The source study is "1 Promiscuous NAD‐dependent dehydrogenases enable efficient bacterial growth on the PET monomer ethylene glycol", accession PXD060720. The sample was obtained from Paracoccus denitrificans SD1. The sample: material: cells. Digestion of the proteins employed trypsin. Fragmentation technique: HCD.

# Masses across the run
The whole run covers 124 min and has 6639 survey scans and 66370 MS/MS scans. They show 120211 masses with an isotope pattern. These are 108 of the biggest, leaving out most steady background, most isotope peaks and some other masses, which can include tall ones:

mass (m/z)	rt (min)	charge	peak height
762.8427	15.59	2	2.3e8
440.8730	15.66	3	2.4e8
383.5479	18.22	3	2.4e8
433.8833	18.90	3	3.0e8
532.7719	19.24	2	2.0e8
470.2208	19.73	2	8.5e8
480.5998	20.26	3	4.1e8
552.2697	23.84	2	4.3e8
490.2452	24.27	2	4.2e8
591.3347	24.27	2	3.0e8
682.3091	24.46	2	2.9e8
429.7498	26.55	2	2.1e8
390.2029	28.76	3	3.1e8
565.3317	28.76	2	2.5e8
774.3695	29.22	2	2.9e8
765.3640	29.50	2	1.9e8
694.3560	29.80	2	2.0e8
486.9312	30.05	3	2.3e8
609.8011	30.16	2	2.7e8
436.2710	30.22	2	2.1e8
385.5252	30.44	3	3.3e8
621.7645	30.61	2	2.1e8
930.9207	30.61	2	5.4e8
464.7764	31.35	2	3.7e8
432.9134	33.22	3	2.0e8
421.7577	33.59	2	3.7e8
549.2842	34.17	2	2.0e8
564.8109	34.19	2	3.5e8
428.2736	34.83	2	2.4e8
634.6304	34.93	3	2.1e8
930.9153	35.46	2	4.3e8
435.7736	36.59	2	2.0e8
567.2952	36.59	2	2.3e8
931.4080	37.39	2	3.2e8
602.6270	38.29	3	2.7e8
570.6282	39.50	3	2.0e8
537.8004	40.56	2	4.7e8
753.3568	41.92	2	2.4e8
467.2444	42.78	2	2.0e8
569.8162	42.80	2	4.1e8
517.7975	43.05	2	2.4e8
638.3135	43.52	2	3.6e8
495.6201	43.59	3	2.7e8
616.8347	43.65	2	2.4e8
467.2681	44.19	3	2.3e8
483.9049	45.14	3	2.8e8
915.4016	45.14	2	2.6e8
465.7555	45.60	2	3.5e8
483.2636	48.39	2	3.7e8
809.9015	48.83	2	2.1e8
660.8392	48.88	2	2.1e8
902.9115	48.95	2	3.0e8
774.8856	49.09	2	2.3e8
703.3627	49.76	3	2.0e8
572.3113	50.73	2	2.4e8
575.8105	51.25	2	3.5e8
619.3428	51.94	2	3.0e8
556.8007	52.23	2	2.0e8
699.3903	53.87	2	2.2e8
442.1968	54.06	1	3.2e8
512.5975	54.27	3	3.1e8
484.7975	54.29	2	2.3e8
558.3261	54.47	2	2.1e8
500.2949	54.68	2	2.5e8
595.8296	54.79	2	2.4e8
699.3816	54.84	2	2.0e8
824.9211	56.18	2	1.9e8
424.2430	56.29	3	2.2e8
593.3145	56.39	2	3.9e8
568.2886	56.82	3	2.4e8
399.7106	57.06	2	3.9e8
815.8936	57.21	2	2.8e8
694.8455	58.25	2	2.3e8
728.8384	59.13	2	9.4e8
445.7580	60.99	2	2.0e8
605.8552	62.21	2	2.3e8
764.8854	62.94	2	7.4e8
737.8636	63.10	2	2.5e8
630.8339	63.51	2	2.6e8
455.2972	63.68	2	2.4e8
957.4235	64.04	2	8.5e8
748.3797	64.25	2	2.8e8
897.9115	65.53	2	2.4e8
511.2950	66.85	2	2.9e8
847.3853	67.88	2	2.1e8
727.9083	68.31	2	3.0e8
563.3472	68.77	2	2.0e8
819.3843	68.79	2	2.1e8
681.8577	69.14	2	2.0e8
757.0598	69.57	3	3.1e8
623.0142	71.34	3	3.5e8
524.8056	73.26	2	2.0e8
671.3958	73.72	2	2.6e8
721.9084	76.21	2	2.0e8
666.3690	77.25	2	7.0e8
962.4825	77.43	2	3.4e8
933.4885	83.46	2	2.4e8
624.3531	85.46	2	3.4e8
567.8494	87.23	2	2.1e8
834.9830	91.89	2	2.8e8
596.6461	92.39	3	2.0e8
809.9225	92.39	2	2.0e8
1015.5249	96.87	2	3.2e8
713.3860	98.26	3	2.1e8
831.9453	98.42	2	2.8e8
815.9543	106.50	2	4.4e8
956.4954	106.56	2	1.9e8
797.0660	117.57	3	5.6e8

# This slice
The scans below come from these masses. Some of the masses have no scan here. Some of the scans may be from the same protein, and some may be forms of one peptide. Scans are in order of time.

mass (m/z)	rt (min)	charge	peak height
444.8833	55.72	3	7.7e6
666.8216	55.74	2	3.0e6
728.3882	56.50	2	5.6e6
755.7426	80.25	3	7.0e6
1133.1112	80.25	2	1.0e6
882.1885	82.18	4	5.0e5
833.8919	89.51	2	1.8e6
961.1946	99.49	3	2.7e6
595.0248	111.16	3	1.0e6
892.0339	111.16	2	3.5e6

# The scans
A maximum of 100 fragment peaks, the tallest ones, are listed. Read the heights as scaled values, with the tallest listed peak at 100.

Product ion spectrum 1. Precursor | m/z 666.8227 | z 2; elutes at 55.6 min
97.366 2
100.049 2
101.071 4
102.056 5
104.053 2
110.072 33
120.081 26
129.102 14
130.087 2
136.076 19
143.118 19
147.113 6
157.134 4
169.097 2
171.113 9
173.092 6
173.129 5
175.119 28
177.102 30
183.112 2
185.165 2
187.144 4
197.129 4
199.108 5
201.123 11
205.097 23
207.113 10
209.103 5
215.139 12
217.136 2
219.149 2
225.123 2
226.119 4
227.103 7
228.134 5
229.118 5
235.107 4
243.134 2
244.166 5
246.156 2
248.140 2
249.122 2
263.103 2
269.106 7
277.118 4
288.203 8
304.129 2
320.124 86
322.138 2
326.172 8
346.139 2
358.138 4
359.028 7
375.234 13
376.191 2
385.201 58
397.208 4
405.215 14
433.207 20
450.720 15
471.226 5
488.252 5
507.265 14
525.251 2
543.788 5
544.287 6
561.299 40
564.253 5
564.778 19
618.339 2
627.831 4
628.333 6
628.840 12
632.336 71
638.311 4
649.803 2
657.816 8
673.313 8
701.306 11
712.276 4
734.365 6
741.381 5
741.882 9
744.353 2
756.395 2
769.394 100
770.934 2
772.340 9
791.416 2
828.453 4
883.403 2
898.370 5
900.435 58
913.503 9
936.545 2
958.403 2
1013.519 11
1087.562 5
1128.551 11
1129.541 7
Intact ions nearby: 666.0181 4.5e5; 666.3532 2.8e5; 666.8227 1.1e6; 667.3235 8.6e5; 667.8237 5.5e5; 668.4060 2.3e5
Top candidate: GFDLMHAGESIR
Confidence: high, 99%
Peaks accounted for: 769.39 -> y_7, 320.12 -> b_3, 632.34 -> y_6, 385.20 -> y_7²⁺, 900.44 -> y_8, 561.30 -> y_5, 110.07 -> imm H, 177.10 -> a_2, 175.12 -> y_1, 120.08 -> imm F, 205.10 -> b_2, 433.21 -> b_4, 564.78 -> y_10²⁺, 450.72 -> y_8²⁺, 405.22 -> a_4, 507.27 -> y_9²⁺, 375.23 -> y_3, 1128.55 -> y_10, 1013.52 -> y_9, 701.31 -> b_6, 201.12 -> int. SI, 772.34 -> b_7, 657.82 -> p-H2O²⁺, 673.31 -> a_6, 288.20 -> y_2, 269.11 -> int. MH, 229.12 -> int. DL, 564.25 -> b_5, 209.10 -> int. HA, 173.13 -> int. SI-CO, 102.06 -> imm E, 638.31 -> y_11²⁺, 235.11 -> int. FD-CO, 744.35 -> a_7, 263.10 -> int. FD, 958.40 -> b_9, 104.05 -> imm M, 376.19 -> y_7-H2O²⁺, 883.40 -> y_8-NH3, 183.11 -> int. SI-H2O

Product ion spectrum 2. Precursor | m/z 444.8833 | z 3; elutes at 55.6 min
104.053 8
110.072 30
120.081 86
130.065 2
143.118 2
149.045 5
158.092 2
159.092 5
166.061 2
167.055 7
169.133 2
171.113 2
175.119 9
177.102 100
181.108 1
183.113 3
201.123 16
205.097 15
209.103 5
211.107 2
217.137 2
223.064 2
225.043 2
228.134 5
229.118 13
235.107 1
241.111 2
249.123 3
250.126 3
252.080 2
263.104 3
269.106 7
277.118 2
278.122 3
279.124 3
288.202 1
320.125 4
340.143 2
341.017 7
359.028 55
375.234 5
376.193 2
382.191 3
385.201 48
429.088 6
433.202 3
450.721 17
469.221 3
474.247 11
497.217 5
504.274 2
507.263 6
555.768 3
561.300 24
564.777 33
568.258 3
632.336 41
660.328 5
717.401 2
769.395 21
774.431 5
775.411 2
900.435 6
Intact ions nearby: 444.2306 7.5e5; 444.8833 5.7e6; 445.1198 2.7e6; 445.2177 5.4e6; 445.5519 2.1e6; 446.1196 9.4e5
The same neutral mass as scan 1, at another charge and at about the same time. Shared peaks include scan 1's y_5, y_6, y_7, y_7²⁺, y_8, y_8²⁺, y_9²⁺ and y_10²⁺.
Top candidate: GFDLMHAGESIR
Confidence: high, 99%
Peaks accounted for: 177.10 -> a_2, 120.08 -> imm F, 385.20 -> y_7²⁺, 632.34 -> y_6, 564.78 -> y_10²⁺, 110.07 -> imm H, 561.30 -> y_5, 769.40 -> y_7, 450.72 -> y_8²⁺, 201.12 -> int. SI, 205.10 -> b_2, 229.12 -> int. DL, 175.12 -> y_1, 104.05 -> imm M, 269.11 -> int. MH, 900.44 -> y_8, 507.26 -> y_9²⁺, 375.23 -> y_3, 209.10 -> int. HA, 497.22 -> int. DLMH, 320.13 -> b_3, 555.77 -> y_10-H2O²⁺, 183.11 -> int. SI-H2O, 263.10 -> int. FD, 382.19 -> int. LMH, 241.11 -> int. MH-CO, 158.09 -> y_1-NH3, 504.27 -> y_4, 340.14 -> int. MHA, 376.19 -> y_7-H2O²⁺, 235.11 -> int. FD-CO, 181.11 -> int. HA-CO, 288.20 -> y_2

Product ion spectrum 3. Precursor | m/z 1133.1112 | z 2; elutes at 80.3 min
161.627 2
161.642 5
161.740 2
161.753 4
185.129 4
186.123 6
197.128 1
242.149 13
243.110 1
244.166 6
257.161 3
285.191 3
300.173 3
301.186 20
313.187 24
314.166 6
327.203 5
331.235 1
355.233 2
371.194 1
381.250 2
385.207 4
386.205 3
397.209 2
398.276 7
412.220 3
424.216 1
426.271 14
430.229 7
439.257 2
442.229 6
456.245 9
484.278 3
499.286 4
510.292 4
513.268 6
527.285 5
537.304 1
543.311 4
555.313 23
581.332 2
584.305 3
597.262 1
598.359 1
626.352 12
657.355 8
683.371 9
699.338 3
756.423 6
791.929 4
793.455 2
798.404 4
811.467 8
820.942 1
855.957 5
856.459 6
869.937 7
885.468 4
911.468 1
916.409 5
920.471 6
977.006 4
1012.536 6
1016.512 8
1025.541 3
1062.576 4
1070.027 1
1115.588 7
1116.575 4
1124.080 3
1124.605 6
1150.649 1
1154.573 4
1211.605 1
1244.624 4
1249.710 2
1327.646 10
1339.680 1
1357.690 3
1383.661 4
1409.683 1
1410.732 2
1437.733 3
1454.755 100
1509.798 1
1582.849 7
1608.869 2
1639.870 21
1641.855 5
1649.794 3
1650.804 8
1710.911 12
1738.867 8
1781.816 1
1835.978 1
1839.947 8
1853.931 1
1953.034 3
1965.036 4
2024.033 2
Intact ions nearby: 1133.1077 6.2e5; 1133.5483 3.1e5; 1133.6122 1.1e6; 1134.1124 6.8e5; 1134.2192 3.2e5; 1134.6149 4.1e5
Top candidate: AAVALEAGKPLEVMEVNLEGPK
Confidence: high, 99%
Peaks accounted for: 1454.76 -> y_13, 313.19 -> b_4, 555.31 -> b_6, 1639.87 -> y_15, 301.19 -> y_3, 426.27 -> b_5, 242.15 -> b_3, 626.35 -> b_7, 1710.91 -> y_16, 683.37 -> b_8, 456.25 -> int. EVNL, 1839.95 -> y_17, 657.36 -> y_6, 1016.51 -> y_9, 811.47 -> b_9, 1582.85 -> y_14, 1115.59 -> y_10, 398.28 -> a_5, 430.23 -> y_4, 756.42 -> y_7, 244.17 -> y_2, 920.47 -> y_17²⁺, 1012.54 -> y_19²⁺, 856.46 -> y_16²⁺ 13C, 1124.61 -> p-NH3²⁺, 186.12 -> int. GK, 327.20 -> int. VNL, 855.96 -> y_16²⁺, 1965.04 -> b_19, 1244.62 -> y_11, 385.21 -> int. ALEA, 885.47 -> y_8, 791.93 -> y_14²⁺, 185.13 -> int. AL, 543.31 -> y_5, 699.34 -> int. PLEVME, 1437.73 -> y_13-NH3, 386.21 -> int. EAGK, 1953.03 -> y_18, 1357.69 -> y_12, 285.19 -> a_4, 412.22 -> y_4-H2O, 257.16 -> int. AGK, 793.46 -> b_9-H2O, 439.26 -> int. PLEV, 355.23 -> int. AVAL, 397.21 -> int. LEGP, 1249.71 -> b_13, 1608.87 -> b_16, 1339.68 -> y_12-H2O, 371.19 -> int. LEAG, 1150.65 -> b_12, 598.36 -> a_7, 1509.80 -> b_15, 1835.98 -> b_18, 537.30 -> b_6-H2O, 911.47 -> y_17-H2O²⁺

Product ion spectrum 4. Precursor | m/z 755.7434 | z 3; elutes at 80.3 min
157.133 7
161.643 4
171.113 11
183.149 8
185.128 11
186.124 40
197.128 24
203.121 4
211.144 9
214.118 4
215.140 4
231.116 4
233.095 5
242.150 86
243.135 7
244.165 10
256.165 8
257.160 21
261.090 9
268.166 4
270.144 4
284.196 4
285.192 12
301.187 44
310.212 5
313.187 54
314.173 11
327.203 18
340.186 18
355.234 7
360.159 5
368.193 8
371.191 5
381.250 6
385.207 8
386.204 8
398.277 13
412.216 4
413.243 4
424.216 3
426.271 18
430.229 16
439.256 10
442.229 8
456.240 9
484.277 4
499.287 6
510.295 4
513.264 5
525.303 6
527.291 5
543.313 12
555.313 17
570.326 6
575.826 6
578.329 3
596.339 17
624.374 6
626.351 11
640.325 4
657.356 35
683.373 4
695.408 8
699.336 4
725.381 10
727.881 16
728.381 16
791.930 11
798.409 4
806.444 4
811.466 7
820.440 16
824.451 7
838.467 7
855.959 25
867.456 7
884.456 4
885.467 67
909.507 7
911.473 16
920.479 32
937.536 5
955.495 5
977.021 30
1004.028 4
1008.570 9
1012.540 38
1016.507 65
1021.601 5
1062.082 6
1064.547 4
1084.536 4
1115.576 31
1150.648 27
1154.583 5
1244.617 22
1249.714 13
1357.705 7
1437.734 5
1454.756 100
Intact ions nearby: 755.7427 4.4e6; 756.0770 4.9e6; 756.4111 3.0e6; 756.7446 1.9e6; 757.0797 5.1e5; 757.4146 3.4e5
The same neutral mass as scan 3, at another charge and at about the same time. The peaks in common include scan 3's y_10, y_11, y_12, y_13, y_14²⁺, y_16²⁺, y_17²⁺ and y_19²⁺.
Top candidate: AAVALEAGKPLEVMEVNLEGPK
Confidence: high, 99%
Peaks accounted for: 1454.76 -> y_13, 242.15 -> b_3, 885.47 -> y_8, 1016.51 -> y_9, 313.19 -> b_4, 301.19 -> y_3, 186.12 -> int. GK, 1012.54 -> y_19²⁺, 657.36 -> y_6, 920.48 -> y_17²⁺, 1115.58 -> y_10, 977.02 -> y_18²⁺, 1150.65 -> b_12, 855.96 -> y_16²⁺, 1244.62 -> y_11, 257.16 -> int. AGK, 426.27 -> b_5, 340.19 -> int. PLE, 327.20 -> int. VNL, 555.31 -> b_6, 728.38 -> y_13²⁺ 13C, 911.47 -> y_17-H2O²⁺, 430.23 -> y_4, 820.44 -> y_15²⁺, 727.88 -> y_13²⁺, 398.28 -> a_5, 1249.71 -> b_13, 285.19 -> a_4, 543.31 -> y_5, 791.93 -> y_14²⁺, 314.17 -> int. ALE, 185.13 -> int. AL, 171.11 -> int. AV, 626.35 -> b_7, 244.17 -> y_2, 439.26 -> int. PLEV, 261.09 -> int. ME, 211.14 -> int. PL, 386.20 -> int. EAGK, 183.15 -> int. PL-CO, 385.21 -> int. ALEA, 243.14 -> int. LE, 157.13 -> int. AL-CO, 867.46 -> y_8-H2O, 1357.71 -> y_12, 811.47 -> b_9, 355.23 -> int. AVAL, 575.83 -> b_12²⁺, 1062.08 -> y_20²⁺, 525.30 -> y_5-H2O, 371.19 -> int. LEAG, 360.16 -> int. EVM, 1437.73 -> y_13-NH3, 1021.60 -> b_11, 233.10 -> int. ME-CO, 214.12 -> int. VN, 203.12 -> int. VM-CO, 412.22 -> y_4-H2O, 683.37 -> b_8, 284.20 -> int. VAL, 640.33 -> y_6-NH3, 699.34 -> int. PLEVME, 215.14 -> int. LE-CO, 231.12 -> int. VM, 1004.03 -> y_19-NH3²⁺

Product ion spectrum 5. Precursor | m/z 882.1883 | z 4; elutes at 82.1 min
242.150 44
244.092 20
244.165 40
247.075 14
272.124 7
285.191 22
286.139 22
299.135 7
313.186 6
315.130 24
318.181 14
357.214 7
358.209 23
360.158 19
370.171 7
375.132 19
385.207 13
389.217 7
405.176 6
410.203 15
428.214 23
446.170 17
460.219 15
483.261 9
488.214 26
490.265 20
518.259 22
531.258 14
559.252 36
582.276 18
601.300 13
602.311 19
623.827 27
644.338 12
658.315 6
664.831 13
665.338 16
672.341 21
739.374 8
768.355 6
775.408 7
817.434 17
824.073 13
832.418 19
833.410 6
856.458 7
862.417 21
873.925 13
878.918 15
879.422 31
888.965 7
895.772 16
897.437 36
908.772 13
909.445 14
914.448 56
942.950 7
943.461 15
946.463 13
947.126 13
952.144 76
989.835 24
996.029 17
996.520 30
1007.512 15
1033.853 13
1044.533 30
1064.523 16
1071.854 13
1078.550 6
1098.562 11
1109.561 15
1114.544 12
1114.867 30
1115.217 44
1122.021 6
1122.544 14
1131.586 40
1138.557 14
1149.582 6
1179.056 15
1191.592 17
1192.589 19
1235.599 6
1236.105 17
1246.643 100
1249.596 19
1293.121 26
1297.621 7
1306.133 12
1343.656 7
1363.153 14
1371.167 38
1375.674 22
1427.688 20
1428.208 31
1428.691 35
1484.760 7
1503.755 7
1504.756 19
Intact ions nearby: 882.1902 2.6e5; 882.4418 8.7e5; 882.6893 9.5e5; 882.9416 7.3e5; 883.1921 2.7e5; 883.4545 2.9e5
Top candidate: LAGADMIIGVDLNDDKKPMAEHFGMTHFINPK
Confidence: high, 99%
Peaks accounted for: 952.14 -> y_25³⁺, 914.45 -> y_24³⁺, 242.15 -> b_3, 244.17 -> y_2, 1371.17 -> y_24²⁺, 559.25 -> b_6, 1044.53 -> y_9, 1293.12 -> y_22²⁺, 315.13 -> int. AGAD, 989.84 -> y_26³⁺, 358.21 -> y_3, 428.21 -> b_5, 285.19 -> a_4, 672.34 -> b_7, 862.42 -> y_22³⁺, 1427.69 -> y_25²⁺, 244.09 -> int. GAD, 360.16 -> int. DMI, 1192.59 -> y_10 13C, 375.13 -> int. GADM, 1236.11 -> y_21²⁺ 13C, 1191.59 -> y_10, 665.34 -> y_11²⁺ 13C, 1064.52 -> y_18²⁺, 1179.06 -> y_20²⁺, 878.92 -> y_15²⁺, 410.20 -> b_5-H2O, 531.26 -> a_6, 664.83 -> y_11²⁺, 824.07 -> y_21³⁺, 1071.85 -> y_28³⁺, 385.21 -> int. IGVD, 644.34 -> a_7, 1114.54 -> y_30³⁺, 942.95 -> y_16²⁺, 272.12 -> int. GVD, 856.46 -> y_7, 313.19 -> b_4, 1235.60 -> y_21²⁺, 1122.02 -> y_19²⁺
Likely interfering peptide: LFGAEPANFLDVGGGATK (2+, m/z 882.45): 318.18 -> b_3, 389.22 -> b_4, 490.27 -> y_6, 518.26 -> b_5, 1078.55 -> y_11, 1149.58 -> y_12, 1246.64 -> y_13, 1375.67 -> y_14

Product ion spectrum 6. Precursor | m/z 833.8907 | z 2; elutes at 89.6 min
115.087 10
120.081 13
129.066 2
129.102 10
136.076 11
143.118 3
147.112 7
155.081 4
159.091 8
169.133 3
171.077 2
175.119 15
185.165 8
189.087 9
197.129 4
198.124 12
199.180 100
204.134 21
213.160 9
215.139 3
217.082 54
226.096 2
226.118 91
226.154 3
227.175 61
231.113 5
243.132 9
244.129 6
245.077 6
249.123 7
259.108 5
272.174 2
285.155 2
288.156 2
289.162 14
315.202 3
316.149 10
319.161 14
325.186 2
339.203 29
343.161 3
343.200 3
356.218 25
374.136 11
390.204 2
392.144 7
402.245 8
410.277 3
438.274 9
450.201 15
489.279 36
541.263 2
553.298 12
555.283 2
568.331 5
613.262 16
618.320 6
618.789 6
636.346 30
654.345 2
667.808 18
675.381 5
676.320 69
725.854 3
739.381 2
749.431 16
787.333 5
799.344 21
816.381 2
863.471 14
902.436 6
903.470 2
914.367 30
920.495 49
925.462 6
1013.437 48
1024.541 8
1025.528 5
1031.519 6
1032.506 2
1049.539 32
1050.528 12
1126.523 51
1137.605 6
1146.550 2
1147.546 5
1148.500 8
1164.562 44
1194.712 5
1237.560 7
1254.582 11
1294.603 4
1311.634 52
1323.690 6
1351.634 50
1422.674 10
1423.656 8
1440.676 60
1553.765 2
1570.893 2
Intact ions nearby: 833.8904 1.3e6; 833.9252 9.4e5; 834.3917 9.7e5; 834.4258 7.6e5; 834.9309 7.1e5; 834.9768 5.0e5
Top candidate: TDVPQIVDWYMDGK
Confidence: high, 99%
Peaks accounted for: 676.32 -> y_11²⁺, 217.08 -> b_2, 1126.52 -> y_9, 1351.63 -> y_11, 1013.44 -> y_8, 914.37 -> y_7, 339.20 -> int. PQI, 204.13 -> y_2, 799.34 -> y_6, 667.81 -> y_11-NH3²⁺, 613.26 -> y_5, 450.20 -> y_4, 319.16 -> y_3, 553.30 -> int. PQIVD, 136.08 -> imm Y, 1254.58 -> y_10, 316.15 -> b_3, 129.10 -> y_1-H2O, 189.09 -> a_2, 159.09 -> imm W, 1237.56 -> y_10-NH3, 147.11 -> y_1, 618.79 -> y_10-H2O²⁺, 725.85 -> y_12²⁺, 325.19 -> int. VPQ, 541.26 -> b_5, 654.35 -> b_6, 739.38 -> int. PQIVDW, 288.16 -> a_3
Likely interfering peptide: LIEFDEGNLFSLNR (2+, m/z 833.93): 175.12 -> y_1, 227.18 -> b_2, 289.16 -> y_2, 356.22 -> b_3, 402.25 -> y_3, 489.28 -> y_4, 636.35 -> y_5, 749.43 -> y_6, 863.47 -> y_7, 920.50 -> y_8, 1049.54 -> y_9, 1164.56 -> y_10, 1311.63 -> y_11, 1440.68 -> y_12, 1553.77 -> y_13

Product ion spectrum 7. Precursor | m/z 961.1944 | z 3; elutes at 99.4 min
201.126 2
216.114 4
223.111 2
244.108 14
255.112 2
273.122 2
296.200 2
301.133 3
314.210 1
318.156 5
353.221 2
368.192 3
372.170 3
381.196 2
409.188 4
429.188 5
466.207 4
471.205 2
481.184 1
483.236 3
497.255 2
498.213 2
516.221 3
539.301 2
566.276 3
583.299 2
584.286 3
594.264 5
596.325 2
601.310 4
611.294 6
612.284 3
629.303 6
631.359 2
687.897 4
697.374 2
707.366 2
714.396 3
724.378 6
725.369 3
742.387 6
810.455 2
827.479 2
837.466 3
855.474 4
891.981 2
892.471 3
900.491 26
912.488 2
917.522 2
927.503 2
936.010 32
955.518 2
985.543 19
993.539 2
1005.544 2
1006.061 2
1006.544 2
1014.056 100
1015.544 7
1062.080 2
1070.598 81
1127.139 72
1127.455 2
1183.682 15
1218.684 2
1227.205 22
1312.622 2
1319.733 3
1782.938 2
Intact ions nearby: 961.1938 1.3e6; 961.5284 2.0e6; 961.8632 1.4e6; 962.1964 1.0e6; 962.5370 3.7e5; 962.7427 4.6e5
Top candidate: GWGQSIIIGVAPAGAEISTRPFQLVTGR
Confidence: fairly high, 90%
Peaks accounted for: 1014.06 -> y_20²⁺, 1070.60 -> y_21²⁺, 1127.14 -> y_22²⁺, 936.01 -> y_18²⁺, 900.49 -> y_17²⁺, 1227.21 -> y_24²⁺, 985.54 -> y_19²⁺, 1183.68 -> y_23²⁺, 244.11 -> b_2, 742.39 -> b_7, 611.29 -> b_6-H2O, 724.38 -> b_7-H2O, 629.30 -> b_6, 429.19 -> b_4, 855.47 -> b_8, 601.31 -> a_6, 687.90 -> y_12²⁺, 216.11 -> a_2, 725.37 -> b_7-NH3, 714.40 -> a_7, 516.22 -> b_5, 837.47 -> b_8-H2O, 1319.73 -> y_26²⁺, 301.13 -> b_3, 891.98 -> y_17-NH3²⁺, 827.48 -> a_8, 498.21 -> b_5-H2O, 917.52 -> y_8, 1062.08 -> y_21-NH3²⁺, 927.50 -> y_18-NH3²⁺, 631.36 -> y_11²⁺, 273.12 -> int. GQS, 1005.54 -> y_20-NH3²⁺, 1218.68 -> y_24-NH3²⁺, 912.49 -> b_9, 955.52 -> p-NH3³⁺, 1782.94 -> y_17-NH3, 314.21 -> int. SII

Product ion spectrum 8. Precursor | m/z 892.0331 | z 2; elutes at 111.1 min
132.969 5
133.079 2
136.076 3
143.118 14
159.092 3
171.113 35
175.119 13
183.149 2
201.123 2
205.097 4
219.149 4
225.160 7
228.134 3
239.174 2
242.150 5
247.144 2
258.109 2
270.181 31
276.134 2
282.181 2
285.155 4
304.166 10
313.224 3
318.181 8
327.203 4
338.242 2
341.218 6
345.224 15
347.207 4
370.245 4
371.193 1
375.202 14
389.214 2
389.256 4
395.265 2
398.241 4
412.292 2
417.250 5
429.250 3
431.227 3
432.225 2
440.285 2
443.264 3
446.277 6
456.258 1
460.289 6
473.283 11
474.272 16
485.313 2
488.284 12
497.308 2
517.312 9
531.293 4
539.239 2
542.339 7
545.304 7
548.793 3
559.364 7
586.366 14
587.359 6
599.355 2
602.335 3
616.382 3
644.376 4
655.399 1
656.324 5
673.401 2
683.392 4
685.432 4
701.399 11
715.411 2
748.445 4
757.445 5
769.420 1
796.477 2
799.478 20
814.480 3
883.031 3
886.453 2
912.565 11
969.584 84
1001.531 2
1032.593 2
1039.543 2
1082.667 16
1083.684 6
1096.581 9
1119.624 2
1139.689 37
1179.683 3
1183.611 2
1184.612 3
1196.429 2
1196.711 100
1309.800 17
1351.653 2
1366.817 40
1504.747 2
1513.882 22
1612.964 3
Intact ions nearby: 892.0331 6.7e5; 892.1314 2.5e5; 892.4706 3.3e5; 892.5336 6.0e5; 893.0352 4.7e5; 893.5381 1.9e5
Top candidate: AVVFGLGGIGLNVLQGLR
Confidence: medium, 65%
Other possibilities: AVVFGLGGIGLNVIQGLR (very low, 35%)
The I/L forms fit the peaks equally well.
Peaks accounted for, assuming the first: 1196.71 -> y_12, 969.58 -> y_9, 1366.82 -> y_14, 1139.69 -> y_11, 171.11 -> b_2, 270.18 -> b_3, 1513.88 -> y_15, 799.48 -> y_7, 1309.80 -> y_13, 1082.67 -> y_10, 474.27 -> b_5, 345.22 -> y_3, 143.12 -> a_2, 375.20 -> int. FGLG, 586.37 -> y_5, 175.12 -> y_1, 912.57 -> y_8, 701.40 -> b_8, 473.28 -> y_4, 304.17 -> int. VFG, 318.18 -> int. FGL, 559.36 -> a_6, 446.28 -> a_5, 587.36 -> b_6, 341.22 -> int. VLQ, 757.45 -> y_15²⁺, 417.25 -> b_4, 398.24 -> int. IGLN, 205.10 -> int. FG, 685.43 -> y_6, 389.26 -> a_4, 327.20 -> int. LNV, 644.38 -> b_7, 219.15 -> int. VF-CO, 683.39 -> b_8-H2O, 285.16 -> int. GLN, 616.38 -> a_7, 228.13 -> int. LN, 883.03 -> p-H2O²⁺, 814.48 -> b_9, 1612.96 -> y_16, 1179.68 -> b_13-H2O, 673.40 -> a_8, 247.14 -> int. VF, 440.29 -> int. LNVL, 796.48 -> b_9-H2O, 655.40 -> y_13²⁺, 456.26 -> b_5-H2O
Likely interfering peptide: LGAEADVIVSITSSFSPLLM[Oxidation]NEHVK (3+, m/z 891.80): 242.15 -> b_3, 371.19 -> b_4, 656.32 -> b_7, 1096.58 -> y_9, 1183.61 -> y_10, 1504.75 -> y_13

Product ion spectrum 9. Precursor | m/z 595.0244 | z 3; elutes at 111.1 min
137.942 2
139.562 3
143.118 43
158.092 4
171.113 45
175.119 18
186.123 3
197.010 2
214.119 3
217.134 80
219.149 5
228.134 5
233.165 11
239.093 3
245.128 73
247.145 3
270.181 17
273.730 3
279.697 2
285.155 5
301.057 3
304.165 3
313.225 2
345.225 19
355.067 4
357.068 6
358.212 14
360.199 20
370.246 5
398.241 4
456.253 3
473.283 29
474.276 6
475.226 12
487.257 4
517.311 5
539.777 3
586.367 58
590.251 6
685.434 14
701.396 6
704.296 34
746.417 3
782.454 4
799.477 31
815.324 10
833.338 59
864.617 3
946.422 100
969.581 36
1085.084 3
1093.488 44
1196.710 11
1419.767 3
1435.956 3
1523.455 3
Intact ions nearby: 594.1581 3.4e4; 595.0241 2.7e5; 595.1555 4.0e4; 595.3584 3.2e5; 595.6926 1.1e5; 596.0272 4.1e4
Top candidate: AVVFGLGGIGLNVLQGLR
Confidence: medium, 65%
Other possibilities: AVVFGLGGIGLNVIQGLR (very low, 35%)
The I/L forms fit the peaks equally well.
Peaks accounted for, assuming the first: 586.37 -> y_5, 171.11 -> b_2, 143.12 -> a_2, 969.58 -> y_9, 799.48 -> y_7, 473.28 -> y_4, 345.23 -> y_3, 175.12 -> y_1, 270.18 -> b_3, 685.43 -> y_6, 1196.71 -> y_12, 701.40 -> b_8, 285.16 -> int. GLN, 228.13 -> int. GLG, 782.45 -> y_7-NH3, 158.09 -> y_1-NH3, 398.24 -> int. IGLN, 304.17 -> int. VFG

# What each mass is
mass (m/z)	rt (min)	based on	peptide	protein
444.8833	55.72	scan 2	GFDLMHAGESIR	flhA
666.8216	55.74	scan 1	GFDLMHAGESIR	flhA
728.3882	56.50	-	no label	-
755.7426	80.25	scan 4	AAVALEAGKPLEVMEVNLEGPK	flhA
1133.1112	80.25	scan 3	AAVALEAGKPLEVMEVNLEGPK	flhA
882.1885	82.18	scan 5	LAGADMIIGVDLNDDKKPMAEHFGMTHFINPK	flhA
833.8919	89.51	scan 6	TDVPQIVDWYMDGK	flhA
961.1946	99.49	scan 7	GWGQSIIIGVAPAGAEISTRPFQLVTGR	flhA
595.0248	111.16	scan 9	AVVFGLGGIGLNVLQGLR (I or L uncertain)	flhA
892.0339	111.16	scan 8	AVVFGLGGIGLNVLQGLR (I or L uncertain)	flhA

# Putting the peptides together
- Scans 1, 2, 3, 4, 5, 6, 7, 8 and 9: 6 peptides of S-(hydroxymethyl)glutathione dehydrogenase (flhA, P45382). These scans cover residues 5-26, 191-240, 286-313, 327-340 and 359-370 of its 375 residues.